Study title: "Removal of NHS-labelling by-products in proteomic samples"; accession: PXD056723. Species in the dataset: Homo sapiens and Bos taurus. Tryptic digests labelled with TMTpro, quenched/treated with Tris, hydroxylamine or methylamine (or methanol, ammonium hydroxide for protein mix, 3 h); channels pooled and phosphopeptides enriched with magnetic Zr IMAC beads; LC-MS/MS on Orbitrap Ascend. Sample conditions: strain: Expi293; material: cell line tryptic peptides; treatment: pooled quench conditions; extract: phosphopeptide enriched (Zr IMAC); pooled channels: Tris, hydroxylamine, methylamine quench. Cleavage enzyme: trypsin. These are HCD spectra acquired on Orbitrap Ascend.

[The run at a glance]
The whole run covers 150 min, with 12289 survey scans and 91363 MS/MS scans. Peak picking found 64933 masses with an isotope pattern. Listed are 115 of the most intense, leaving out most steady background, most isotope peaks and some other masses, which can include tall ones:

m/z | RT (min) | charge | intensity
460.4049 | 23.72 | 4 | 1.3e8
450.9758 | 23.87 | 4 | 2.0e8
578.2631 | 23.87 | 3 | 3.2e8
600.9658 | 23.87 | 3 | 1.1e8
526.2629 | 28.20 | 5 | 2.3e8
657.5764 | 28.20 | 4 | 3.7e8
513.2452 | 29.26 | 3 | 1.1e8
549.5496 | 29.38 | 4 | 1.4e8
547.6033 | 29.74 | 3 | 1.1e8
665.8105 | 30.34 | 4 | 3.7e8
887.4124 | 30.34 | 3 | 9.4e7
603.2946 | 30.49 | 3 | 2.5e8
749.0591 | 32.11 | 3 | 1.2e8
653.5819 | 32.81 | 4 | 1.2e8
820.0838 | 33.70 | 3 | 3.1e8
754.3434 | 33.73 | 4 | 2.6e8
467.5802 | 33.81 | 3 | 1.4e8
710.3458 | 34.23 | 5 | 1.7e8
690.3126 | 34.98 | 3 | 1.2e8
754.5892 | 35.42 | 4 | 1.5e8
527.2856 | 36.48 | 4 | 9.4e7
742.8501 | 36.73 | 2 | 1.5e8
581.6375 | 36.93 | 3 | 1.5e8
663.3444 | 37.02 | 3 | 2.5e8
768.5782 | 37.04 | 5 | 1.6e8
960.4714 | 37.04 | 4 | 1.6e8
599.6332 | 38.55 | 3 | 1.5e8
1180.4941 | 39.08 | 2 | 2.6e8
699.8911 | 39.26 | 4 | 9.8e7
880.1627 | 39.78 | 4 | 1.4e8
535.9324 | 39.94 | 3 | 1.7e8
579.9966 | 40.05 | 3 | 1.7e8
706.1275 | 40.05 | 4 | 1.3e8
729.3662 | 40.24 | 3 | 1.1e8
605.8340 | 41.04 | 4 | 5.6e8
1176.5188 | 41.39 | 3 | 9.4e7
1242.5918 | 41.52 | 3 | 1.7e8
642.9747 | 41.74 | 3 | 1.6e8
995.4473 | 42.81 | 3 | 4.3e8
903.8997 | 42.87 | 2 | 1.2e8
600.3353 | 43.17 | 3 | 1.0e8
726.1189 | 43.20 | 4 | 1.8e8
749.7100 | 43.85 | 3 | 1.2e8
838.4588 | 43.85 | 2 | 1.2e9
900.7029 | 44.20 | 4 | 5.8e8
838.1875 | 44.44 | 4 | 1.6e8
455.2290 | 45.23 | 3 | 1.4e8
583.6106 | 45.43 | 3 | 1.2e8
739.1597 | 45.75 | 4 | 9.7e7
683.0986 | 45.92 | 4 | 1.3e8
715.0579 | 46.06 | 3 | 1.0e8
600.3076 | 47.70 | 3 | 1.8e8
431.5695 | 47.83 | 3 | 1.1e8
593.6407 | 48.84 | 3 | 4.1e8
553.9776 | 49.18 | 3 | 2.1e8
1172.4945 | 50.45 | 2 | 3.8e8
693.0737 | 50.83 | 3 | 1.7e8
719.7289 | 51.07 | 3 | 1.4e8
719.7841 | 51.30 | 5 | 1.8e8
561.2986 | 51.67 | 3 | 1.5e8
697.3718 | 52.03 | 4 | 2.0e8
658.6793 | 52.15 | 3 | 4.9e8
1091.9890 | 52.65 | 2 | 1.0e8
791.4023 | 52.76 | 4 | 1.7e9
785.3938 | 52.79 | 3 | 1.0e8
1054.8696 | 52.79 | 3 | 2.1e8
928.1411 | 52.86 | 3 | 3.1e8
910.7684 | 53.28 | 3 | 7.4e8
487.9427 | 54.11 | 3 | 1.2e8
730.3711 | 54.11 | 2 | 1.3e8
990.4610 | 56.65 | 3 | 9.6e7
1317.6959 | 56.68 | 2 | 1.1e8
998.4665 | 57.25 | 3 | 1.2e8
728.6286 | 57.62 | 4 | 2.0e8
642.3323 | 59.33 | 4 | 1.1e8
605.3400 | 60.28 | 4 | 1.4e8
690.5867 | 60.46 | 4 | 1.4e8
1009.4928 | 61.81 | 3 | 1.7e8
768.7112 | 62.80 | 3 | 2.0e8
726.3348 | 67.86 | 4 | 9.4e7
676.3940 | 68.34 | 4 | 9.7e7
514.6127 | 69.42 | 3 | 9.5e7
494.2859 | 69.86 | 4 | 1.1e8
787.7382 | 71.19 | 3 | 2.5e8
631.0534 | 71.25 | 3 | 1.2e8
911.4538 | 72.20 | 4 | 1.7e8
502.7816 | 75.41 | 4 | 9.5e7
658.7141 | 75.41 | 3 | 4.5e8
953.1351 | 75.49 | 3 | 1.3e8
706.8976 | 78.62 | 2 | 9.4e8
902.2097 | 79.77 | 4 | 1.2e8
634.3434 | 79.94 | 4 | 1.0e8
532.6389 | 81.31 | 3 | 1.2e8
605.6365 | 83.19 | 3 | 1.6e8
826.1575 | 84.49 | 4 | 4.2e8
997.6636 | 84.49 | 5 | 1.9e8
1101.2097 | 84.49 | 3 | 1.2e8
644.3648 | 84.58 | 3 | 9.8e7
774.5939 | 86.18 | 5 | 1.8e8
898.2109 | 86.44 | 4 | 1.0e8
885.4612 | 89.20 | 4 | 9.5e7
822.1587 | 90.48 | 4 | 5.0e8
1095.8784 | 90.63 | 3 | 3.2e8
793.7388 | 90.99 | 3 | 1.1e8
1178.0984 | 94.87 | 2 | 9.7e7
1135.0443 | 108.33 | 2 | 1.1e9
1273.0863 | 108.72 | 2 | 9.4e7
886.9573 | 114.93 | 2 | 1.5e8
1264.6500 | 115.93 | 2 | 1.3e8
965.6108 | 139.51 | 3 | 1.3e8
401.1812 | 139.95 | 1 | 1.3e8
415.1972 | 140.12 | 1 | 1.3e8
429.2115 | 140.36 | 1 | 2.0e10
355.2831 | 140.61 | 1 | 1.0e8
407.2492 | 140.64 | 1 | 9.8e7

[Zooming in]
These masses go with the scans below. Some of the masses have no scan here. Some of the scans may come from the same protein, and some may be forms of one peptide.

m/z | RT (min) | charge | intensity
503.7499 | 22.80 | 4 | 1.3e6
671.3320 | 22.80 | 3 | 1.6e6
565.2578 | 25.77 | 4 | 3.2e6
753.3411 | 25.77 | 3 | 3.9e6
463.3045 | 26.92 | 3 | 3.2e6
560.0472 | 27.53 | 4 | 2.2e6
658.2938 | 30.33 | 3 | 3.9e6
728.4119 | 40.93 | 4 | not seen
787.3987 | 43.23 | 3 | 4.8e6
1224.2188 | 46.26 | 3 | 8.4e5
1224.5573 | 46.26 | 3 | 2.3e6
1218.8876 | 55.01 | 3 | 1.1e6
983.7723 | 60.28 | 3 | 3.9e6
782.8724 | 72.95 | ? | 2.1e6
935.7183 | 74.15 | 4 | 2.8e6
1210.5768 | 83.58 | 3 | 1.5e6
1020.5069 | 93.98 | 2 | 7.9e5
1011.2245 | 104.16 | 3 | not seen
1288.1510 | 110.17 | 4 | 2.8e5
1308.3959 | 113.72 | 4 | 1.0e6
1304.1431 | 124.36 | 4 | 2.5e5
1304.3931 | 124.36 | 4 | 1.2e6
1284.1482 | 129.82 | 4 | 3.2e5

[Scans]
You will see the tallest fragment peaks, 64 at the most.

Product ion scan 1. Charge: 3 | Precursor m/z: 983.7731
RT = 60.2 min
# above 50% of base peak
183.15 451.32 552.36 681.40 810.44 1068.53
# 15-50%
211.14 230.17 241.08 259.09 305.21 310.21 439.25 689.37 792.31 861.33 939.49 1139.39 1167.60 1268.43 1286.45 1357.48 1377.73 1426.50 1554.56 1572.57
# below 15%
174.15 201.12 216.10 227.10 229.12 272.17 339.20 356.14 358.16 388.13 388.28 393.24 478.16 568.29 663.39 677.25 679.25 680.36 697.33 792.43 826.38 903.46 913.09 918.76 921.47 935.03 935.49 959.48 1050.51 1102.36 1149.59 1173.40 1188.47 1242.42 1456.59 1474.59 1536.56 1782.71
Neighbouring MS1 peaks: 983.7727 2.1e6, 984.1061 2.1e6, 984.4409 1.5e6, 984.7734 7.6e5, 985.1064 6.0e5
Likeliest peptide: [+42.0106]-AAPEEHDS[+79.9663]PTEASQPIVEEEETK[+304.2071] (high)
Peak identities:
| m/z | ion |
|---|---|
| 183.15 | int PI-CO |
| 201.12 | int VE-CO |
| 211.14 | int PI |
| 216.10 | int SQ |
| 227.10 | int PE |
| 229.12 | int VE |
| 241.08 | int EE-H2O |
| 259.09 | int EE |
| 305.21 | intact tag |
| 310.21 | int PIV |
| 339.20 | int QPI |
| 356.14 | int PEE |
| 358.16 | int VEE |
| 388.13 | int EEE |
| 439.25 | int PIVE |
| 451.32 | y1 |
| 552.36 | y2 |
| 568.29 | int PIVEE |
| 663.39 | y3-H2O |
| 679.25 | b12++ |
| 680.36 | y9-H2O++ |
| 681.40 | y3 |
| 689.37 | y9++ |
| 697.33 | int PIVEEE |
| 792.31 | b7 |
| 792.43 | y4-H2O |
| 810.44 | y4 |
| 861.33 | b8-H3PO4 |
| 921.47 | y5-H2O |
| 939.49 | y5 |
| 1050.51 | y6-H2O |
| 1068.53 | y6 |
| 1139.39 | b10-H2O |
| 1149.59 | y7-H2O |
| 1167.60 | y7 |
| 1188.47 | b11-H3PO4 |
| 1268.43 | b11-H2O |
| 1286.45 | b11 |
| 1357.48 | b12 |
| 1377.73 | y9 |
| 1426.50 | b13-H2O |
| 1474.59 | b14-H3PO4 |
| 1554.56 | b14-H2O |
| 1572.57 | b14 |
| 1782.71 | b16 |

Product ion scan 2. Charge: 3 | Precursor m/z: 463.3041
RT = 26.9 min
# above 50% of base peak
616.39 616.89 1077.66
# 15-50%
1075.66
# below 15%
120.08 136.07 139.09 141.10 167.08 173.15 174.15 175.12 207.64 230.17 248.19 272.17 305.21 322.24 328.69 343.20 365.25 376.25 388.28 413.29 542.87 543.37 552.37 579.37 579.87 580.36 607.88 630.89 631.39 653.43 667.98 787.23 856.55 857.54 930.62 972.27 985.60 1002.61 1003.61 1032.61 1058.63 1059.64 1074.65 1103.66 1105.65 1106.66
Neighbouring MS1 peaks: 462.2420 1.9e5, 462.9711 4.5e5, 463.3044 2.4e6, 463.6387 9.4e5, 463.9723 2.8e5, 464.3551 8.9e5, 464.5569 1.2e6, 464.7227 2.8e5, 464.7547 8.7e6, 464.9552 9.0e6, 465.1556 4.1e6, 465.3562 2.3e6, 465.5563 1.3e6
Likeliest peptide: [+304.2071]-LLQLLRTAR (very low)
Peak identities:
| m/z | ion |
|---|---|
| 175.12 | y1 |
| 305.21 | intact tag |
| 365.25 | y6++ |
| 616.39 | y5 |
| 857.54 | y7 |

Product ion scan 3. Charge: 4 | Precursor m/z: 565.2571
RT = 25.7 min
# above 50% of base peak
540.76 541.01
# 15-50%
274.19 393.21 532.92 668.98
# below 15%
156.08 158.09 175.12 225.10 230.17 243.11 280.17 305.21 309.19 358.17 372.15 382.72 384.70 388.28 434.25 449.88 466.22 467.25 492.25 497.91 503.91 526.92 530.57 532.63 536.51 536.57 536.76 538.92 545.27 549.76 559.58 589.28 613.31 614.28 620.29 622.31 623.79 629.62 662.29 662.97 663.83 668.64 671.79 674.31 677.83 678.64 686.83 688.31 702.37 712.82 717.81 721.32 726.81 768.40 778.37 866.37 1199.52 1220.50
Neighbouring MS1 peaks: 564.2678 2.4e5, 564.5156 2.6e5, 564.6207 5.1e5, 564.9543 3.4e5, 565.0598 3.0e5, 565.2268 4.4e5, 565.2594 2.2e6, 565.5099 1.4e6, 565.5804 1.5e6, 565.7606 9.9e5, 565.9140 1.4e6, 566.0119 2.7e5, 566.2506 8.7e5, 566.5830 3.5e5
Likeliest peptide: [+304.2071]-EREVDEDS[+79.9663]EPEREVR (high)
Peak identities:
| m/z | ion |
|---|---|
| 158.09 | y1-NH3 |
| 175.12 | y1 |
| 274.19 | y2 |
| 280.17 | y4++ |
| 305.21 | intact tag |
| 384.70 | y6-NH3++ |
| 393.21 | y6++ |
| 434.25 | b1 |
| 467.25 | b5++ |
| 492.25 | y8-H3PO4++ |
| 540.76 | prec-H3PO4++++ |
| 541.01 | prec-H3PO4++++ 13C |
| 549.76 | y9-H3PO4++ |
| 589.28 | b7++ |
| 614.28 | y10-H3PO4++ |
| 623.79 | b8-H3PO4++ |
| 671.79 | y11-H3PO4++ |
| 688.31 | b9-H3PO4++ |
| 702.37 | b3-NH3 |
| 721.32 | y12-H3PO4++ |
| 768.40 | y6-NH3 |

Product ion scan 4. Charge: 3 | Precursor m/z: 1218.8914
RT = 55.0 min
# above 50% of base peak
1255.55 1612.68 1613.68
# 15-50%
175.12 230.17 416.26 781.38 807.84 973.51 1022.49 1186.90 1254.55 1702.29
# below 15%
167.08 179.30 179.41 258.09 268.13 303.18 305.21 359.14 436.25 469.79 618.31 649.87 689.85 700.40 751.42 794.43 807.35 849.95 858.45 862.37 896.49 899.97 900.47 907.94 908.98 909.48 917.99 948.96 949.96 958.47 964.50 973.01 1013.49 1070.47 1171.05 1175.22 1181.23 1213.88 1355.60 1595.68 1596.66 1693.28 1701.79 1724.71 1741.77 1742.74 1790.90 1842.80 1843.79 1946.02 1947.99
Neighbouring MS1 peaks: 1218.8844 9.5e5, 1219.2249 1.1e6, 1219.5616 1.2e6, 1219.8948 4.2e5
Likeliest peptide: [+304.2071]-MK[+304.2071]SSS[+79.9663]SVTTSETQPC[+57.0215]TPSSSDYSDLQR (very low); else [+304.2071]-MK[+304.2071]SSSS[+79.9663]VTTSETQPC[+57.0215]TPSSSDYSDLQR (very low); else [+304.2071]-MK[+304.2071]SS[+79.9663]SSVTTSETQPC[+57.0215]TPSSSDYSDLQR (very low); else [+304.2071]-MK[+304.2071]S[+79.9663]SSSVTTSETQPC[+57.0215]TPSSSDYSDLQR (very low)
Peak identities for the first candidate:
| m/z | ion |
|---|---|
| 175.12 | y1 |
| 303.18 | y2 |
| 305.21 | intact tag |
| 359.14 | int PC[+57.0215]T |
| 416.26 | y3 |
| 436.25 | b1 |
| 618.31 | y5 |
| 689.85 | b7-NH3++ |
| 781.38 | y6 |
| 858.45 | b11-H3PO4++ |
| 908.98 | b12-H3PO4++ |
| 909.48 | b12-H3PO4++ 13C |
| 948.96 | b12-H2O++ |
| 973.01 | b13-H3PO4++ |
| 1070.47 | y9 |
| 1254.55 | y11 |
| 1255.55 | y11 13C |
| 1355.60 | y12 |
| 1612.68 | y14 |

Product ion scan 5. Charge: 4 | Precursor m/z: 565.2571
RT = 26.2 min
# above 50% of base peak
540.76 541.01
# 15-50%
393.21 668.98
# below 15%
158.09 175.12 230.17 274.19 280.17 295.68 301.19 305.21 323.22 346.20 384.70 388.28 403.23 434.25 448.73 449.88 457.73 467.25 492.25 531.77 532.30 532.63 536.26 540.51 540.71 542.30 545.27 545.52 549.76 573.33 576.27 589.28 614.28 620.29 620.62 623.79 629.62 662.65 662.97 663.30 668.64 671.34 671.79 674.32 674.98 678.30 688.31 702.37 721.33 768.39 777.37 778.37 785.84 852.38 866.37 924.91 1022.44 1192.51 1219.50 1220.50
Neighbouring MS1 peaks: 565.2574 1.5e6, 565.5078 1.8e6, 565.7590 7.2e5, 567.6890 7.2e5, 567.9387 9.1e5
The same precursor as scan 3 and at about the same time. Shared peaks include that scan's b1, b5++, b7++, y1, y2, y4++ and y6++.
Likeliest peptide: [+304.2071]-EREVDEDS[+79.9663]EPEREVR (high)
Peak identities:
| m/z | ion |
|---|---|
| 158.09 | y1-NH3 |
| 175.12 | y1 |
| 274.19 | y2 |
| 280.17 | y4++ |
| 295.68 | b2++ |
| 305.21 | intact tag |
| 384.70 | y6-NH3++ |
| 393.21 | y6++ |
| 403.23 | y3 |
| 434.25 | b1 |
| 448.73 | y7-H2O++ |
| 457.73 | y7++ |
| 467.25 | b5++ |
| 492.25 | y8-H3PO4++ |
| 531.77 | b6++ |
| 540.76 | prec-H3PO4++++ |
| 541.01 | prec-H3PO4++++ 13C |
| 542.30 | y4-NH3 |
| 549.76 | y9-H3PO4++ |
| 573.33 | b2-NH3 |
| 589.28 | b7++ |
| 614.28 | y10-H3PO4++ |
| 623.79 | b8-H3PO4++ |
| 671.34 | y5-NH3 |
| 671.79 | y11-H3PO4++ |
| 688.31 | b9-H3PO4++ |
| 702.37 | b3-NH3 |
| 721.33 | y12-H3PO4++ |
| 768.39 | y6-NH3 |
| 785.84 | y13-H3PO4++ |

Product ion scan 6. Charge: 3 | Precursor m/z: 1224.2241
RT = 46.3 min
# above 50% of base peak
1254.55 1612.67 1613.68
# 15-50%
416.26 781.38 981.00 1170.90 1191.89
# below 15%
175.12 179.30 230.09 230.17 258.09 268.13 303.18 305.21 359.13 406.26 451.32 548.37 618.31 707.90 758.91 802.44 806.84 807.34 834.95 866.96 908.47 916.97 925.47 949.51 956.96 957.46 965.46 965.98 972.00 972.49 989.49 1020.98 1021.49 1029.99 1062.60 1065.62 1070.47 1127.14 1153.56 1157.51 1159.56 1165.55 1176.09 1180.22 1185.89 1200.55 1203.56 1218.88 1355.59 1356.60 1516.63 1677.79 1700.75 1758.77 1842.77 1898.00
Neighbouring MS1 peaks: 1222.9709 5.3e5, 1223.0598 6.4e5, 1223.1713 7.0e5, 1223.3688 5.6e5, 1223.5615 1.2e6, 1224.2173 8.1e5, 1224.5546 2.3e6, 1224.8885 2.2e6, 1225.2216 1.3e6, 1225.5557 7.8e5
Likeliest peptide: [+304.2071]-M[+15.9949]K[+304.2071]SSS[+79.9663]SVTTSETQPC[+57.0215]TPSSSDYSDLQR (very low); else [+304.2071]-M[+15.9949]K[+304.2071]SS[+79.9663]SSVTTSETQPC[+57.0215]TPSSSDYSDLQR (very low); else [+304.2071]-M[+15.9949]K[+304.2071]SSSS[+79.9663]VTTSETQPC[+57.0215]TPSSSDYSDLQR (very low); else [+304.2071]-M[+15.9949]K[+304.2071]S[+79.9663]SSSVTTSETQPC[+57.0215]TPSSSDYSDLQR (very low)
Peak identities for the first candidate:
| m/z | ion |
|---|---|
| 175.12 | y1 |
| 230.09 | int PC[+57.0215]-CO |
| 258.09 | int PC[+57.0215] |
| 303.18 | y2 |
| 305.21 | intact tag |
| 359.13 | int PC[+57.0215]T |
| 416.26 | y3 |
| 618.31 | y5 |
| 707.90 | b8-H3PO4++ |
| 781.38 | y6 |
| 806.84 | y14++ |
| 807.34 | y14++ 13C |
| 916.97 | b12-H3PO4++ |
| 956.96 | b12-H2O++ |
| 957.46 | b12-NH3++ |
| 981.00 | b13-H3PO4++ |
| 1020.98 | b13-H2O++ |
| 1021.49 | b13-NH3++ |
| 1029.99 | b13++ |
| 1070.47 | y9 |
| 1157.51 | y10 |
| 1254.55 | y11 |
| 1355.59 | y12 |
| 1356.60 | y12 13C |
| 1612.67 | y14 |
| 1613.68 | y14 13C |

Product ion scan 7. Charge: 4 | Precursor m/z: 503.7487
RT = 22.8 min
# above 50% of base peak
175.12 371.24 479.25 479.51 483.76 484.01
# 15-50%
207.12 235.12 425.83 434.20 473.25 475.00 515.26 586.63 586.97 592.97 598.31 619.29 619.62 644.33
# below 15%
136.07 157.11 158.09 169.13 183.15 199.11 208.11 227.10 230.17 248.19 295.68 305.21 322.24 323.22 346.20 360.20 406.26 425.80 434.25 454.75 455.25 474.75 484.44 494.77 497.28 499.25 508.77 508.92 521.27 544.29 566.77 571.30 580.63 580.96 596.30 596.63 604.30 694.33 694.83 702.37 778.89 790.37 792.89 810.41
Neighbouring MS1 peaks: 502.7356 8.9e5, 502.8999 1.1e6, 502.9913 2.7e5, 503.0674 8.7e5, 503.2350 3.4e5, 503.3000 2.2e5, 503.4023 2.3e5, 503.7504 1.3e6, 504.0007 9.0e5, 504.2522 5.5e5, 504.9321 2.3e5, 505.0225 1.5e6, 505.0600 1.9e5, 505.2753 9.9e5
Likeliest peptide: [+304.2071]-EREPEAASSRGS[+79.9663]PVR (fairly high); else [+304.2071]-EREPEAAS[+79.9663]SRGSPVR (very low); else [+304.2071]-EREPEAASS[+79.9663]RGSPVR (very low)
Peak identities for the first candidate:
| m/z | ion |
|---|---|
| 157.11 | y1-H2O |
| 158.09 | y1-NH3 |
| 175.12 | y1 |
| 295.68 | b2++ |
| 305.21 | intact tag |
| 360.20 | b3++ |
| 371.24 | y3 |
| 406.26 | a1 |
| 434.25 | b1 |
| 473.25 | b5++ |
| 479.25 | prec-H3PO4++++ |
| 479.51 | prec-H3PO4++++ 13C |
| 497.28 | y5-H3PO4 |
| 499.25 | prec-H2O++++ |
| 508.77 | b6++ |
| 544.29 | b7++ |
| 598.31 | y12-H3PO4++ |
| 702.37 | b3-NH3 |

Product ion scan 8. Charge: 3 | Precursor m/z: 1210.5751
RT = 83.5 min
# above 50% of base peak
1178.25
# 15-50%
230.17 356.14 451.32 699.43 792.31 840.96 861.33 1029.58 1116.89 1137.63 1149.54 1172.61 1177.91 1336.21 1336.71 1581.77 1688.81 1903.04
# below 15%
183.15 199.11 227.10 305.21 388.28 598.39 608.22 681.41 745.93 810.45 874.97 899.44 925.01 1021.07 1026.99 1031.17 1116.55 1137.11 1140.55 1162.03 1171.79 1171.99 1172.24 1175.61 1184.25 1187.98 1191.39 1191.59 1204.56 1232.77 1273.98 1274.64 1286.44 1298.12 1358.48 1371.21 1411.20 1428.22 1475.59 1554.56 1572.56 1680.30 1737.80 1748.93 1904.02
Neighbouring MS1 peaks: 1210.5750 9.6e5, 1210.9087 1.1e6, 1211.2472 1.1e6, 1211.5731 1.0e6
Compared with scan 1, this peptide measures about 680.41 Da heavier. The peaks in common include that scan's b7, b11, b14 and y1. Moved by the same mass, divided by the ion's charge: that scan's y2 to 1232.77 (y5 here), y6 to 1748.93 (y9 here), y9++ to 1029.58 (y12++ here).
Likeliest peptide: [+42.0106]-AAPEEHDS[+79.9663]PTEASQPIVEEEETK[+304.2071]TFK[+304.2071] (high)
Peak identities:
| m/z | ion |
|---|---|
| 305.21 | intact tag |
| 356.14 | int PEE |
| 451.32 | y1 |
| 598.39 | y2 |
| 608.22 | int PEEHD |
| 681.41 | y6++ |
| 699.43 | y3 |
| 745.93 | y7++ |
| 792.31 | b7 |
| 810.45 | y8++ |
| 861.33 | b8-H3PO4 |
| 874.97 | y9++ |
| 1021.07 | y12-NH3++ |
| 1029.58 | y12++ |
| 1137.11 | y14++ |
| 1177.91 | prec-H3PO4+++ |
| 1204.56 | prec-H2O+++ |
| 1232.77 | y5 |
| 1286.44 | b11 |
| 1336.21 | y18++ |
| 1336.71 | y18++ 13C |
| 1411.20 | y19-NH3++ |
| 1428.22 | y20-H3PO4++ |
| 1554.56 | b14-H2O |
| 1572.56 | b14 |
| 1748.93 | y9 |

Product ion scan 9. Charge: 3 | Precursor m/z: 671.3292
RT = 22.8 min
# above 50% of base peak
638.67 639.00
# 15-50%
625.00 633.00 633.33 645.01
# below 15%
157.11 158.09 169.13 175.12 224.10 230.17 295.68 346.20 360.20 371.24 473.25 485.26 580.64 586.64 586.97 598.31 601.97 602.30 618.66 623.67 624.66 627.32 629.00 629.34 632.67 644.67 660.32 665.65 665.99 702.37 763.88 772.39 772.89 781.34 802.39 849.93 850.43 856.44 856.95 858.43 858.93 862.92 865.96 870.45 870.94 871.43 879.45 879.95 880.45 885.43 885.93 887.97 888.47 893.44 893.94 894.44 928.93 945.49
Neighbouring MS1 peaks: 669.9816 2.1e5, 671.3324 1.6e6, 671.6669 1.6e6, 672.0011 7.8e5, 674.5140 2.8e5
The same neutral mass as scan 7, in a different charge state and at about the same time. The peaks in common include scan 7's b2++, b3++, b5++, y1 and y3.
Likeliest peptide: [+304.2071]-EREPEAASSRGS[+79.9663]PVR (medium); else [+304.2071]-EREPEAASS[+79.9663]RGSPVR (very low); else [+304.2071]-EREPEAAS[+79.9663]SRGSPVR (very low)
Peak identities for the first candidate:
| m/z | ion |
|---|---|
| 157.11 | y1-H2O |
| 158.09 | y1-NH3 |
| 175.12 | y1 |
| 295.68 | b2++ |
| 360.20 | b3++ |
| 371.24 | y3 |
| 473.25 | b5++ |
| 485.26 | y10-H3PO4++ |
| 598.31 | y12-H3PO4++ |
| 638.67 | prec-H3PO4+++ |
| 639.00 | prec-H3PO4+++ 13C |
| 665.65 | prec-NH3+++ |
| 665.99 | prec-NH3+++ 13C |
| 702.37 | b3-NH3 |
| 772.39 | b12-H3PO4++ |
| 772.89 | b12-H3PO4++ 13C |
| 870.45 | b14-H3PO4++ |
| 945.49 | b5 |

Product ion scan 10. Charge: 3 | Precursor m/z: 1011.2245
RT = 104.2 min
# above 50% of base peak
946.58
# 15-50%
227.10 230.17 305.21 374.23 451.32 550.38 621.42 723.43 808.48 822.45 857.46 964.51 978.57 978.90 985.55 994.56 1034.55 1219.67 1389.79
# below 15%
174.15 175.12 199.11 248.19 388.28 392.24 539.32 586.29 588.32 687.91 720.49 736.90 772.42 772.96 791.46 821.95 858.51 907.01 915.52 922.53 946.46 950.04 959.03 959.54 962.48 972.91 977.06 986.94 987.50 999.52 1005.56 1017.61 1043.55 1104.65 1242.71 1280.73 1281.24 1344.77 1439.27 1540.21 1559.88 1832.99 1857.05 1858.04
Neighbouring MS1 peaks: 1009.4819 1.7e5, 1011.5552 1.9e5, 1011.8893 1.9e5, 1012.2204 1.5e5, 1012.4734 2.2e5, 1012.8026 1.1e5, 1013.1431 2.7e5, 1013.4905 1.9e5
Likeliest peptide: [+304.2071]-S[+79.9663]PSSK[+304.2071]PSLAVAVDSAPEVAVK[+304.2071] (fairly high)
Peak identities:
| m/z | ion |
|---|---|
| 199.11 | int PE-CO |
| 227.10 | int PE |
| 305.21 | intact tag |
| 451.32 | y1 |
| 539.32 | b5-H3PO4++ |
| 550.38 | y2 |
| 588.32 | b5++ |
| 621.42 | y3 |
| 687.91 | b8-H3PO4++ |
| 720.49 | y4 |
| 723.43 | b9-H3PO4++ |
| 736.90 | b8++ |
| 772.42 | b9++ |
| 772.96 | b10-H3PO4++ |
| 808.48 | b11-H3PO4++ |
| 821.95 | b10++ |
| 822.45 | b10++ 13C |
| 857.46 | b11++ |
| 907.01 | b12++ |
| 915.52 | b13-H3PO4++ |
| 946.58 | y6 |
| 959.03 | b14-H3PO4++ |
| 964.51 | b13++ |
| 978.57 | prec-H3PO4+++ |
| 978.90 | prec-H3PO4+++ 13C |
| 994.56 | b15-H3PO4++ |
| 999.52 | b14-NH3++ |
| 1005.56 | prec-NH3+++ |
| 1017.61 | y7 |
| 1034.55 | b15-H2O++ |
| 1043.55 | b15++ |
| 1104.65 | y8 |
| 1219.67 | y9 |
| 1280.73 | y20++ |
| 1281.24 | y20++ 13C |
| 1389.79 | y11 |
| 1559.88 | y13 |
| 1857.05 | y16 |
| 1858.04 | y16 13C |

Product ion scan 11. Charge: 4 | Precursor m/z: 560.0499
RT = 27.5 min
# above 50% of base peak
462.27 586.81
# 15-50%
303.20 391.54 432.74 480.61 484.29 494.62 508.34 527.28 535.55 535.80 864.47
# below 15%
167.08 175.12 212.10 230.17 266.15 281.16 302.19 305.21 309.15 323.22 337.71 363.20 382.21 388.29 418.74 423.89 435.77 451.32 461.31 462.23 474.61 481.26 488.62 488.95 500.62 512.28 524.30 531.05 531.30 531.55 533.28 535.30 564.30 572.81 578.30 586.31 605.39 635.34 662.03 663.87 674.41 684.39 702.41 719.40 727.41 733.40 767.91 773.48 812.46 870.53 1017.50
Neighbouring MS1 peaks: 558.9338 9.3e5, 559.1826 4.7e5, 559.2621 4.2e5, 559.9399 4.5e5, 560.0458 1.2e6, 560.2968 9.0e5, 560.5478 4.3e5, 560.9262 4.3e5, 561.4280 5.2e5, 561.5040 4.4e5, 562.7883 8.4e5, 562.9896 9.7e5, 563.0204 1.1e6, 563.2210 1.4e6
Likeliest peptide: [+304.2071]-RHEHPPNPPVS[+79.9663]PGK[+304.2071] (high)
Peak identities:
| m/z | ion |
|---|---|
| 212.10 | int PN |
| 303.20 | y3++ |
| 305.21 | intact tag |
| 309.15 | int PPN |
| 337.71 | y4-H3PO4++ |
| 391.54 | b7+++ |
| 423.89 | b8+++ |
| 432.74 | b4++ |
| 435.77 | y6-H3PO4++ |
| 451.32 | y1 |
| 461.31 | b1 |
| 481.26 | b5++ |
| 484.29 | y7-H3PO4++ |
| 508.34 | y2 |
| 533.28 | y7++ |
| 535.55 | prec-H3PO4++++ |
| 535.80 | prec-H3PO4++++ 13C |
| 578.30 | b7-NH3++ |
| 586.81 | b7++ |
| 605.39 | y3 |
| 635.34 | b8++ |
| 674.41 | y4-H3PO4 |
| 727.41 | b3 |
| 733.40 | b10++ |
| 767.91 | b11-H3PO4++ |
| 773.48 | y5-H3PO4 |
| 864.47 | b4 |
| 870.53 | y6-H3PO4 |

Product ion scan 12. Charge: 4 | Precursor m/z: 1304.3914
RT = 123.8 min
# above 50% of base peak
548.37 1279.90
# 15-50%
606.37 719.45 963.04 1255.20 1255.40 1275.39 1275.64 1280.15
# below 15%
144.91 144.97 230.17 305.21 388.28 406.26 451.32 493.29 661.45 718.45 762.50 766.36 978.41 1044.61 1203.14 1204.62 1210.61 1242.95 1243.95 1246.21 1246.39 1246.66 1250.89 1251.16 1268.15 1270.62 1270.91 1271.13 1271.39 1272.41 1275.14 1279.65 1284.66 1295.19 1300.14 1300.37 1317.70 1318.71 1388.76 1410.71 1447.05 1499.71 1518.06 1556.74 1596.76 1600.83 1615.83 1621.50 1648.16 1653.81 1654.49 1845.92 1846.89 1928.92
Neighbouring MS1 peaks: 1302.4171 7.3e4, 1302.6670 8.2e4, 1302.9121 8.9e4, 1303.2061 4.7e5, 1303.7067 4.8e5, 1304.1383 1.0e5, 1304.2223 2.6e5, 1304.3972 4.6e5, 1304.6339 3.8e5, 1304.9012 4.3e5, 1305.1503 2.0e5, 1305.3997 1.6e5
Likeliest peptide: [+304.2071]-TSLLPIDETNPDLEEK[+304.2071]MESS[+79.9663]FGS[+79.9663]PSK[+304.2071]QESSESLPK[+304.2071] picked at isotope +1 (very low); else [+304.2071]-TSLLPIDETNPDLEEK[+304.2071]MES[+79.9663]SFGS[+79.9663]PSK[+304.2071]QESSESLPK[+304.2071] picked at isotope +1 (very low)
Peak identities for the first candidate:
| m/z | ion |
|---|---|
| 305.21 | intact tag |
| 406.26 | b1 |
| 451.32 | y1 |
| 493.29 | b2 |
| 548.37 | y2 |
| 606.37 | b3 |
| 661.45 | y3 |
| 719.45 | b4 |
| 963.04 | y12++ |
| 1044.61 | b7 |
| 1268.15 | b17++ |
| 1279.65 | prec-H3PO4++++ |
| 1279.90 | prec-H3PO4++++ 13C |
| 1280.15 | prec-H3PO4++++ 13C2 |
| 1388.76 | b10 |
| 1410.71 | b20-H3PO4++ |
| 1600.83 | b12 |

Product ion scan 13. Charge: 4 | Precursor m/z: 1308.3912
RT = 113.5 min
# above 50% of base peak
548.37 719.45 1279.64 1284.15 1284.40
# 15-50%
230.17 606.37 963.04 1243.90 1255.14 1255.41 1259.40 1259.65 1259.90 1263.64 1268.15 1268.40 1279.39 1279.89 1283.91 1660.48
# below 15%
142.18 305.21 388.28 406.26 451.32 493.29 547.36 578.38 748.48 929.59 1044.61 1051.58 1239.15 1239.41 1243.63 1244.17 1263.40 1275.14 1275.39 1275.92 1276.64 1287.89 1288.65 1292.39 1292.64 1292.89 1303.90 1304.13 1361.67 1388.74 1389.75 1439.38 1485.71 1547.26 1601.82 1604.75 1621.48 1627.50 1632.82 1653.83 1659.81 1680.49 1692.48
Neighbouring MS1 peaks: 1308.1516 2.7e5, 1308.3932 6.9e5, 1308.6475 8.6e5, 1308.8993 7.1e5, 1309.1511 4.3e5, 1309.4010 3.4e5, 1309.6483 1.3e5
Likeliest peptide: [+304.2071]-TSLLPIDETN[+0.9840]PDLEEK[+304.2071]M[+15.9949]ES[+79.9663]SFGS[+79.9663]PSK[+304.2071]QESSESLPK[+304.2071] (very low); else [+304.2071]-TSLLPIDETNPDLEEK[+304.2071]M[+15.9949]ES[+79.9663]SFGS[+79.9663]PSK[+304.2071]QESSESLPK[+304.2071] picked at isotope +1 (very low); else [+304.2071]-TSLLPIDETNPDLEEK[+304.2071]M[+15.9949]ESS[+79.9663]FGS[+79.9663]PSK[+304.2071]QESSESLPK[+304.2071] picked at isotope +1 (very low); else [+304.2071]-TSLLPIDET[+79.9663]NPDLEEK[+304.2071]M[+15.9949]ESSFGS[+79.9663]PSK[+304.2071]QESSESLPK[+304.2071] picked at isotope +1 (very low)
Peak identities for the first candidate:
| m/z | ion |
|---|---|
| 305.21 | intact tag |
| 406.26 | b1 |
| 451.32 | y1 |
| 493.29 | b2 |
| 548.37 | y2 |
| 578.38 | a3 |
| 606.37 | b3 |
| 719.45 | b4 |
| 748.48 | y4 |
| 929.59 | b6 |
| 963.04 | y12++ |
| 1044.61 | b7 |
| 1051.58 | y7 |
| 1268.15 | b17-NH3++ |
| 1304.13 | prec-NH3++++ |
| 1601.82 | b12 |
| 1604.75 | b23-H3PO4++ |

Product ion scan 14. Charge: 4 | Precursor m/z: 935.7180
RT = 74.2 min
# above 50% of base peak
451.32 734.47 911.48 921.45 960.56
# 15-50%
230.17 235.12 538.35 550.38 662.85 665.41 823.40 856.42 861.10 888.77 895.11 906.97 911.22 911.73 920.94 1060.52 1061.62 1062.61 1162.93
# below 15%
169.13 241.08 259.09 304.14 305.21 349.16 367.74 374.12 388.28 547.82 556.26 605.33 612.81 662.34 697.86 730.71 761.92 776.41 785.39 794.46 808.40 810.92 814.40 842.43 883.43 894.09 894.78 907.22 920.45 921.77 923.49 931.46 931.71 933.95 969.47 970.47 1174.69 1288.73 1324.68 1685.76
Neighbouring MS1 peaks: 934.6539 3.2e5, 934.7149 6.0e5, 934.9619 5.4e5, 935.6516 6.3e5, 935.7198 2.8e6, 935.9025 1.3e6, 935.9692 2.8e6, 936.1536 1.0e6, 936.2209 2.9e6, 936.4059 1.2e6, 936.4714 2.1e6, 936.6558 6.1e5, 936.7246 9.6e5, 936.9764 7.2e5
Likeliest peptide: [+304.2071]-NK[+304.2071]QDDDLNC[+57.0215]EPLS[+79.9663]PHNITPEPVSK[+304.2071] (high)
Peak identities:
| m/z | ion |
|---|---|
| 235.12 | int PH |
| 305.21 | intact tag |
| 349.16 | int PHN |
| 367.74 | y4++ |
| 451.32 | y1 |
| 538.35 | y2 |
| 547.82 | b4++ |
| 605.33 | b5++ |
| 662.85 | b6++ |
| 734.47 | y4 |
| 761.92 | y11++ |
| 776.41 | b8++ |
| 856.42 | b9++ |
| 911.22 | prec-H3PO4++++ |
| 911.48 | prec-H3PO4++++ 13C |
| 911.73 | prec-H3PO4++++ 13C2 |
| 920.94 | b10++ |
| 921.45 | b10++ 13C |
| 931.46 | prec-NH3++++ |
| 931.71 | prec-NH3++++ 13C |
| 960.56 | y6 |
| 969.47 | b11++ |
| 1060.52 | b13-H3PO4++ |
| 1174.69 | y8 |
| 1288.73 | y9 |
| 1324.68 | b6 |

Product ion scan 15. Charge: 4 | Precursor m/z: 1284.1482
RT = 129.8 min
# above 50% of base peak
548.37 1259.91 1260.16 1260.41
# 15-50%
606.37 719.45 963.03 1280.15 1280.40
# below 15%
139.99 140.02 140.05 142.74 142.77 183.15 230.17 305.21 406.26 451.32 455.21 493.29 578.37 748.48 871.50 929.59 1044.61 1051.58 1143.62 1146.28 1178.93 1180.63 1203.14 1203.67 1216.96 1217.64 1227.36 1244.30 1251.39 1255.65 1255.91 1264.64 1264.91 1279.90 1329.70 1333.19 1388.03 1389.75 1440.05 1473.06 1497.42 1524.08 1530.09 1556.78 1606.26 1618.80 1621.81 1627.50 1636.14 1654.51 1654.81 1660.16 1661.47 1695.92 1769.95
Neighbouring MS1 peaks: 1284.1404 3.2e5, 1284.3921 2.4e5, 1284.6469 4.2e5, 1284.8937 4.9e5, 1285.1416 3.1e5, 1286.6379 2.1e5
Likeliest peptide: [+304.2071]-TSLLPIDETNPDLEEK[+304.2071]MESSFGS[+79.9663]PSK[+304.2071]QESSESLPK[+304.2071] (low); else [+304.2071]-TSLLPIDET[+79.9663]NPDLEEK[+304.2071]MESSFGSPSK[+304.2071]QESSESLPK[+304.2071] (very low); else [+304.2071]-TSLLPIDETNPDLEEK[+304.2071]MES[+79.9663]SFGSPSK[+304.2071]QESSESLPK[+304.2071] (very low); else [+304.2071]-TSLLPIDETNPDLEEK[+304.2071]MESS[+79.9663]FGSPSK[+304.2071]QESSESLPK[+304.2071] (very low)
Peak identities for the first candidate:
| m/z | ion |
|---|---|
| 305.21 | intact tag |
| 406.26 | b1 |
| 451.32 | y1 |
| 455.21 | int PIDE |
| 493.29 | b2 |
| 548.37 | y2 |
| 578.37 | a3 |
| 606.37 | b3 |
| 719.45 | b4 |
| 748.48 | y4 |
| 929.59 | b6 |
| 963.03 | y12++ |
| 1044.61 | b7 |
| 1051.58 | y7 |
| 1180.63 | y8 |
| 1279.90 | prec-NH3++++ |
| 1280.15 | prec-NH3++++ 13C |
| 1280.40 | prec-NH3++++ 13C2 |

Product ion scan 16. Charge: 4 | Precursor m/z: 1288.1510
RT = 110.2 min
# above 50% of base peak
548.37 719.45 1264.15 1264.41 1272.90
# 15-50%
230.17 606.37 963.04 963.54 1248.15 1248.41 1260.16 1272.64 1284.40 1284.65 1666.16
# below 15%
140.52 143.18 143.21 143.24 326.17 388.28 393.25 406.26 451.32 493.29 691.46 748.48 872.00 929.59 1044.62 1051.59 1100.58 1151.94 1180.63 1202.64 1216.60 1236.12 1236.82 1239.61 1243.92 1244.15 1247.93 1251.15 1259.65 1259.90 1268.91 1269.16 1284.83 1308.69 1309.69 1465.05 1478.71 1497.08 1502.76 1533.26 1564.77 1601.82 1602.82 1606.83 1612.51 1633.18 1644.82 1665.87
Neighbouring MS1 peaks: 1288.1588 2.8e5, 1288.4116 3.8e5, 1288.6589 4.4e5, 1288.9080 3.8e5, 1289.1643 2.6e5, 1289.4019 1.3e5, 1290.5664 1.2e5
Likeliest peptide: [+304.2071]-TSLLPIDETNPDLEEK[+304.2071]M[+15.9949]ESSFGS[+79.9663]PSK[+304.2071]QESSESLPK[+304.2071] (low); else [+304.2071]-TSLLPIDETNPDLEEK[+304.2071]M[+15.9949]ES[+79.9663]SFGSPSK[+304.2071]QESSESLPK[+304.2071] (very low); else [+304.2071]-TSLLPIDETNPDLEEK[+304.2071]M[+15.9949]ESS[+79.9663]FGSPSK[+304.2071]QESSESLPK[+304.2071] (very low); else [+304.2071]-TSLLPIDET[+79.9663]NPDLEEK[+304.2071]M[+15.9949]ESSFGSPSK[+304.2071]QESSESLPK[+304.2071] (very low)
Peak identities for the first candidate:
| m/z | ion |
|---|---|
| 326.17 | int PID |
| 406.26 | b1 |
| 451.32 | y1 |
| 493.29 | b2 |
| 548.37 | y2 |
| 606.37 | b3 |
| 691.46 | a4 |
| 719.45 | b4 |
| 748.48 | y4 |
| 929.59 | b6 |
| 963.04 | y12++ |
| 963.54 | y12++ 13C |
| 1044.62 | b7 |
| 1051.59 | y7 |
| 1180.63 | y8 |
| 1202.64 | b16++ |
| 1251.15 | y18-H3PO4++ |
| 1308.69 | y9 |
| 1309.69 | y9 13C |

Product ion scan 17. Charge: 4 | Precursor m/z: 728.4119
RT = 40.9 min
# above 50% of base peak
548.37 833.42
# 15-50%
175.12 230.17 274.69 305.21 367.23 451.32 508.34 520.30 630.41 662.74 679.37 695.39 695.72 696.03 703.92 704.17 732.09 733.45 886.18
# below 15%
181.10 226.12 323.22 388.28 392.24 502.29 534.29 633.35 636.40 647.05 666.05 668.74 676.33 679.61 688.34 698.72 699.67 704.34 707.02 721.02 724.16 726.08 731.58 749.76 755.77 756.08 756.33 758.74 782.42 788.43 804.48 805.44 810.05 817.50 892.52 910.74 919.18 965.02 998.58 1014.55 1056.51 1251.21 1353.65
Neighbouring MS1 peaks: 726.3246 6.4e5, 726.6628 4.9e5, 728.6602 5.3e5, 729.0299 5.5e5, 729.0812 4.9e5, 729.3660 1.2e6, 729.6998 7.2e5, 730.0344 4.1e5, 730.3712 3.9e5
Likeliest peptide: [+304.2071]-K[+304.2071]VS[+79.9663]K[+304.2071]QEEASGGPTAPK[+304.2071] (medium); else [+304.2071]-K[+304.2071]VSK[+304.2071]QEEAS[+79.9663]GGPTAPK[+304.2071] (very low)
Peak identities for the first candidate:
| m/z | ion |
|---|---|
| 274.69 | y2++ |
| 305.21 | intact tag |
| 451.32 | y1 |
| 502.29 | b3++ |
| 548.37 | y2 |
| 698.72 | b11+++ |
| 703.92 | prec-H3PO4++++ |
| 704.17 | prec-H3PO4++++ 13C |
| 724.16 | prec-NH3++++ |
| 788.43 | b14+++ |
| 817.50 | y5 |
| 998.58 | b11-H3PO4++ |

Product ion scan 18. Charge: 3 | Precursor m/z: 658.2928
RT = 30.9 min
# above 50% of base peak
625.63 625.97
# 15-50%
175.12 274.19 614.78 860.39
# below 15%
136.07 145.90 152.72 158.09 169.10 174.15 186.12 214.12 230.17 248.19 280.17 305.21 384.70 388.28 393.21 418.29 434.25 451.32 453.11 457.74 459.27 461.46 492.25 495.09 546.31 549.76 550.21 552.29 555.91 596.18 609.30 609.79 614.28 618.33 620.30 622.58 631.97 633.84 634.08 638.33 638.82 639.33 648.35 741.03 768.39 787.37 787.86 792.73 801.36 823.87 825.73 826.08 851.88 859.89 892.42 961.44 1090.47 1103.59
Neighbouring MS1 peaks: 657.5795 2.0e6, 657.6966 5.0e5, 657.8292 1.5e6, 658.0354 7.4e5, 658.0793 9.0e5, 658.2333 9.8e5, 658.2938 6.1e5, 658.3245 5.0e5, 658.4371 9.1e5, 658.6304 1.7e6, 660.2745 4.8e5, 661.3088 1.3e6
Relative to scan 3, the neutral mass is about 285.14 Da lighter. The peaks in common include scan 3's b1, y1, y2, y4++ and y6++.
Likeliest peptide: [+304.2071]-EVDEDS[+79.9663]EPEREVR (high)
Peak identities:
| m/z | ion |
|---|---|
| 158.09 | y1-NH3 |
| 175.12 | y1 |
| 274.19 | y2 |
| 280.17 | y4++ |
| 305.21 | intact tag |
| 384.70 | y6-NH3++ |
| 393.21 | y6++ |
| 434.25 | b1 |
| 457.74 | y7++ |
| 492.25 | y8-H3PO4++ |
| 549.76 | y9-H3PO4++ |
| 614.28 | y10-H3PO4++ |
| 614.78 | y10-H3PO4++ 13C |
| 625.63 | prec-H3PO4+++ |
| 625.97 | prec-H3PO4+++ 13C |
| 648.35 | b3 |
| 768.39 | y6-NH3 |
| 801.36 | b11-H3PO4++ |
| 892.42 | b5 |
| 961.44 | b6-H3PO4 |
| 1090.47 | b7-H3PO4 |

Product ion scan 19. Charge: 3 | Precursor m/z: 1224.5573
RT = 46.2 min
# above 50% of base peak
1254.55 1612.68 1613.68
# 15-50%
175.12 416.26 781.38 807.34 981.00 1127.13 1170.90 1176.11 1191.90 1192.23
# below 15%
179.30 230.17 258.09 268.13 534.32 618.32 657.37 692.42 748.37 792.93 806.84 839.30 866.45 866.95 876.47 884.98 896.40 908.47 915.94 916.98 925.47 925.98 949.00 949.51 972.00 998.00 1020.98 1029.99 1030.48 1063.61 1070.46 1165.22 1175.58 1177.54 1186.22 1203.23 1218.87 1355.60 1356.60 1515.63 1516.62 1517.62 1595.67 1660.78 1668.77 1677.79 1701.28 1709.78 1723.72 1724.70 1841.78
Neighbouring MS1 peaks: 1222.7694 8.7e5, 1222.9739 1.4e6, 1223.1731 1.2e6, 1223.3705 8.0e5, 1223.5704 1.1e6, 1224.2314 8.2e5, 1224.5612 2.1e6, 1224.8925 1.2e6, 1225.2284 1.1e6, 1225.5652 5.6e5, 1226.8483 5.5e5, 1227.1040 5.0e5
Likeliest peptide: [+304.2071]-M[+15.9949]K[+304.2071]SSS[+79.9663]SVTTSETQPC[+57.0215]TPSSSDYSDLQR picked at isotope +1 (very low); else [+304.2071]-M[+15.9949]K[+304.2071]SS[+79.9663]SSVTTSETQPC[+57.0215]TPSSSDYSDLQR picked at isotope +1 (very low); else [+304.2071]-M[+15.9949]K[+304.2071]SSSS[+79.9663]VTTSETQPC[+57.0215]TPSSSDYSDLQR picked at isotope +1 (very low); else [+304.2071]-M[+15.9949]K[+304.2071]S[+79.9663]SSSVTTSETQPC[+57.0215]TPSSSDYSDLQR picked at isotope +1 (very low)
Peak identities for the first candidate:
| m/z | ion |
|---|---|
| 175.12 | y1 |
| 416.26 | y3 |
| 618.32 | y5 |
| 657.37 | b7-H3PO4++ |
| 748.37 | b8-NH3++ |
| 781.38 | y6 |
| 806.84 | y14++ |
| 807.34 | y14++ 13C |
| 866.45 | b11-H3PO4++ |
| 866.95 | b11-H3PO4++ 13C |
| 896.40 | y7 |
| 916.98 | b12-H3PO4++ |
| 981.00 | b13-H3PO4++ |
| 1020.98 | b13-H2O++ |
| 1029.99 | b13++ |
| 1030.48 | b13++ 13C |
| 1070.46 | y9 |
| 1254.55 | y11 |
| 1355.60 | y12 |
| 1356.60 | y12 13C |
| 1515.63 | y13 |
| 1612.68 | y14 |
| 1613.68 | y14 13C |
| 1841.78 | y16 |

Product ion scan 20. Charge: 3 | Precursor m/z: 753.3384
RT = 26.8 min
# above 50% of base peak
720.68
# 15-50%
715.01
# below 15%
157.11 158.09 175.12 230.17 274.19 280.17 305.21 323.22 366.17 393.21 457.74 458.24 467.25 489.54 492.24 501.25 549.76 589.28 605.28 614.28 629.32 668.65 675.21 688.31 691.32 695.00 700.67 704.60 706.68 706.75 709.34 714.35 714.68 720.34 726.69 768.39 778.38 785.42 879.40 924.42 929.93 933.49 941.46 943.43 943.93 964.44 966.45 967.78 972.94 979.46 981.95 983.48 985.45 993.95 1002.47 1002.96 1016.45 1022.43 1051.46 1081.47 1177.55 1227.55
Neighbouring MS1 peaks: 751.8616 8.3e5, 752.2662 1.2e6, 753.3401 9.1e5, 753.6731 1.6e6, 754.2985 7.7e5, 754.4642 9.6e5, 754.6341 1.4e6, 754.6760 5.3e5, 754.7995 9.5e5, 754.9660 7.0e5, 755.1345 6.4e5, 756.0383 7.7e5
Same neutral mass as scan 3, in a different charge state. Recurring here: scan 3's b5++, b7++, y1, y2, y4++ and y6++.
Likeliest peptide: [+304.2071]-EREVDEDS[+79.9663]EPEREVR (high)
Peak identities:
| m/z | ion |
|---|---|
| 157.11 | y1-H2O |
| 158.09 | y1-NH3 |
| 175.12 | y1 |
| 274.19 | y2 |
| 280.17 | y4++ |
| 305.21 | intact tag |
| 393.21 | y6++ |
| 457.74 | y7++ |
| 458.24 | b5-H2O++ |
| 467.25 | b5++ |
| 492.24 | y8-H3PO4++ |
| 549.76 | y9-H3PO4++ |
| 589.28 | b7++ |
| 614.28 | y10-H3PO4++ |
| 688.31 | b9-H3PO4++ |
| 720.68 | prec-H3PO4+++ |
| 768.39 | y6-NH3 |
| 785.42 | y6 |
| 879.40 | b12-H3PO4++ |
| 933.49 | b5 |
| 943.93 | b13-H3PO4++ |
| 983.48 | y8-H3PO4 |
| 1081.47 | y8 |
| 1177.55 | b7 |
| 1227.55 | y10-H3PO4 |

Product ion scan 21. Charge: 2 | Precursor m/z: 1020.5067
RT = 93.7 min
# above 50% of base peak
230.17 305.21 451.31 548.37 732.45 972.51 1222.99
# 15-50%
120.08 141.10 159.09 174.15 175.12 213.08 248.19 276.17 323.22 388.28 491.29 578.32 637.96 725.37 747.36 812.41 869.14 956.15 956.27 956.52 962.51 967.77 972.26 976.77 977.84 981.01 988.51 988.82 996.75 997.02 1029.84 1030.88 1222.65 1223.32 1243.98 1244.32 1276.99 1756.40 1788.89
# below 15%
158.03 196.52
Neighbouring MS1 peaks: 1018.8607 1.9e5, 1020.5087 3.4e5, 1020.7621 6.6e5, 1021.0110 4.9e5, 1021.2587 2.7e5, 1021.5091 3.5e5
Likeliest peptide: unassigned

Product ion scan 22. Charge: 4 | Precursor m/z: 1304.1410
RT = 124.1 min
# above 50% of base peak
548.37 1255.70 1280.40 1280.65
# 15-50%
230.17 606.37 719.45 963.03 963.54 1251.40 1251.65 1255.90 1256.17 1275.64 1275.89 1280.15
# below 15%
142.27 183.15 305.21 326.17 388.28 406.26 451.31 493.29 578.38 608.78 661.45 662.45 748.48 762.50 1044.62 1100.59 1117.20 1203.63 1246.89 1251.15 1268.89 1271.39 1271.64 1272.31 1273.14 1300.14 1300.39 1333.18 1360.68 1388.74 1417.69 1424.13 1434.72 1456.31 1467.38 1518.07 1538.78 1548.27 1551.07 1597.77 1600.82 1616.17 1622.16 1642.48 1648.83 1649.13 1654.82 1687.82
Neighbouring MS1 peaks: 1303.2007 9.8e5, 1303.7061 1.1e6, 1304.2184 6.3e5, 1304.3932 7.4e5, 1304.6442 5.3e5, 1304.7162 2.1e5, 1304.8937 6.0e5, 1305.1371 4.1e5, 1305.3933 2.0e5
Likeliest peptide: [+304.2071]-TSLLPIDETNPDLEEK[+304.2071]MES[+79.9663]SFGS[+79.9663]PSK[+304.2071]QESSESLPK[+304.2071] (very low); else [+304.2071]-TSLLPIDETNPDLEEK[+304.2071]MESS[+79.9663]FGS[+79.9663]PSK[+304.2071]QESSESLPK[+304.2071] (very low); else [+304.2071]-TSLLPIDETNPDLEEK[+304.2071]MES[+79.9663]S[+79.9663]FGSPSK[+304.2071]QESSESLPK[+304.2071] (very low)
Peak identities for the first candidate:
| m/z | ion |
|---|---|
| 305.21 | intact tag |
| 326.17 | int PID |
| 406.26 | b1 |
| 451.31 | y1 |
| 493.29 | b2 |
| 548.37 | y2 |
| 578.38 | a3 |
| 606.37 | b3 |
| 661.45 | y3 |
| 719.45 | b4 |
| 748.48 | y4 |
| 963.03 | y12++ |
| 963.54 | y12++ 13C |
| 1044.62 | b7 |
| 1388.74 | b10 |
| 1600.82 | b12 |

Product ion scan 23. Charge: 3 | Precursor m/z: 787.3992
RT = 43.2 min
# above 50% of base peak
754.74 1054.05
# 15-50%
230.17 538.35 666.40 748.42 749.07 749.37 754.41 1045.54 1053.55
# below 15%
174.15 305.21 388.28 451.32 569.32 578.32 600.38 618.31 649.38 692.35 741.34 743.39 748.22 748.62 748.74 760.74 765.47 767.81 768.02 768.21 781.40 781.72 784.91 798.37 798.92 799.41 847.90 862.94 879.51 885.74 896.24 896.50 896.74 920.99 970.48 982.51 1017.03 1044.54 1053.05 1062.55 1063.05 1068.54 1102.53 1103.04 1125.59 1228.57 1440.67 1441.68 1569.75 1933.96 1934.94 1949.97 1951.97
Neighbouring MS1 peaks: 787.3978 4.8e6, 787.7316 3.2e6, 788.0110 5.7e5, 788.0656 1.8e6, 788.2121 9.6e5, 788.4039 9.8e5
Likeliest peptide: [+304.2071]-S[+79.9663]K[+304.2071]SEDMDNVQSK[+304.2071] (medium); else [+304.2071]-SK[+304.2071]S[+79.9663]EDMDNVQSK[+304.2071] (very low)
Peak identities for the first candidate:
| m/z | ion |
|---|---|
| 305.21 | intact tag |
| 451.32 | y1 |
| 538.35 | y2 |
| 569.32 | b5-H3PO4++ |
| 618.31 | b5++ |
| 649.38 | y3-NH3 |
| 666.40 | y3 |
| 692.35 | b7-H3PO4++ |
| 741.34 | b7++ |
| 749.37 | b8-H3PO4++ |
| 754.74 | prec-H3PO4+++ |
| 765.47 | y4 |
| 781.40 | prec-H2O+++ |
| 781.72 | prec-NH3+++ |
| 798.37 | b8++ |
| 847.90 | b9++ |
| 862.94 | b10-H3PO4++ |
| 879.51 | y5 |
| 1125.59 | y7 |

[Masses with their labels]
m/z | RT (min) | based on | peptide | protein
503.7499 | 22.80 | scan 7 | [+304.2071]-EREPEAASSRGS[+79.9663]PVR (site uncertain) | USP39
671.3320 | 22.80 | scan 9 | [+304.2071]-EREPEAASSRGS[+79.9663]PVR (site uncertain) | USP39
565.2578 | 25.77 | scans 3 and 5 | [+304.2071]-EREVDEDS[+79.9663]EPEREVR | USP39
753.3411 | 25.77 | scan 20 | [+304.2071]-EREVDEDS[+79.9663]EPEREVR | USP39
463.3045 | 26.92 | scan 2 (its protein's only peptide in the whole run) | [+304.2071]-LLQLLRTAR (only a guess) | TOGARAM1, if the peptide is right (rests on one peptide)
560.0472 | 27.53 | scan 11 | [+304.2071]-RHEHPPNPPVS[+79.9663]PGK[+304.2071] | ATF7IP
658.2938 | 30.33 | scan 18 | [+304.2071]-EVDEDS[+79.9663]EPEREVR | USP39
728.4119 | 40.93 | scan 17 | [+304.2071]-K[+304.2071]VS[+79.9663]K[+304.2071]QEEASGGPTAPK[+304.2071] (site uncertain) | VASP
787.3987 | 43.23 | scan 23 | [+304.2071]-S[+79.9663]K[+304.2071]SEDMDNVQSK[+304.2071] (site uncertain) | ATF7IP
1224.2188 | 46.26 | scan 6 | [+304.2071]-M[+15.9949]K[+304.2071]SSS[+79.9663]SVTTSETQPC[+57.0215]TPSSSDYSDLQR (only a guess) | VASP, if the peptide is right
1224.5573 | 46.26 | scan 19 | [+304.2071]-M[+15.9949]K[+304.2071]SSS[+79.9663]SVTTSETQPC[+57.0215]TPSSSDYSDLQR picked at isotope +1 (site uncertain) | VASP
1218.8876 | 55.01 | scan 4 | [+304.2071]-MK[+304.2071]SSS[+79.9663]SVTTSETQPC[+57.0215]TPSSSDYSDLQR (only a guess) | VASP, if the peptide is right
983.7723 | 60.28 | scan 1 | [+42.0106]-AAPEEHDS[+79.9663]PTEASQPIVEEEETK[+304.2071] | DDX47
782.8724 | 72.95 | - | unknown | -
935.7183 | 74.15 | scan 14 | [+304.2071]-NK[+304.2071]QDDDLNC[+57.0215]EPLS[+79.9663]PHNITPEPVSK[+304.2071] | ATF7IP
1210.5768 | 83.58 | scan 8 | [+42.0106]-AAPEEHDS[+79.9663]PTEASQPIVEEEETK[+304.2071]TFK[+304.2071] | DDX47
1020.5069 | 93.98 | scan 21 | unknown | -
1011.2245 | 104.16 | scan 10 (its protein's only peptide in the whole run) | [+304.2071]-S[+79.9663]PSSK[+304.2071]PSLAVAVDSAPEVAVK[+304.2071] | CDC40 (rests on one peptide)
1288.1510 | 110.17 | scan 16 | [+304.2071]-TSLLPIDETNPDLEEK[+304.2071]M[+15.9949]ESSFGS[+79.9663]PSK[+304.2071]QESSESLPK[+304.2071] (site uncertain) | ATF7IP
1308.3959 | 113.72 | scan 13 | [+304.2071]-TSLLPIDETN[+0.9840]PDLEEK[+304.2071]M[+15.9949]ES[+79.9663]SFGS[+79.9663]PSK[+304.2071]QESSESLPK[+304.2071] (only a guess) | ATF7IP, if the peptide is right
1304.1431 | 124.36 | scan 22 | [+304.2071]-TSLLPIDETNPDLEEK[+304.2071]MES[+79.9663]SFGS[+79.9663]PSK[+304.2071]QESSESLPK[+304.2071] (only a guess) | ATF7IP, if the peptide is right
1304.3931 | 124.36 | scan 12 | [+304.2071]-TSLLPIDETNPDLEEK[+304.2071]MESS[+79.9663]FGS[+79.9663]PSK[+304.2071]QESSESLPK[+304.2071] picked at isotope +1 (only a guess) | ATF7IP, if the peptide is right
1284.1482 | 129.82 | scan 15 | [+304.2071]-TSLLPIDETNPDLEEK[+304.2071]MESSFGS[+79.9663]PSK[+304.2071]QESSESLPK[+304.2071] (site uncertain) | ATF7IP

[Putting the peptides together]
- Scans 1 and 8: 2 peptides of Probable ATP-dependent RNA helicase DDX47 (DDX47, Q9H0S4). These scans cover residues 2-27 of its 455 residues.
- Scans 3, 5, 7, 9, 18 and 20: 3 peptides of Ubiquitin carboxyl-terminal hydrolase 39 (USP39, Q53GS9). These scans cover residues 35-49 and 75-89 of its 565 residues.
- Scans 11, 14, 15, 16 and 23: 4 peptides of Activating transcription factor 7-interacting protein 1 (ATF7IP, Q6VMQ6). These scans cover residues 101-124, 455-489, 557-568 and 663-676 of its 1270 residues. Scans 12, 13 and 22 may belong here too.
- Scans 17 and 19: 2 peptides of Vasodilator-stimulated phosphoprotein (VASP, P50552). These scans cover residues 237-252 and 320-346 of its 380 residues. Scans 4 and 6 may belong here too.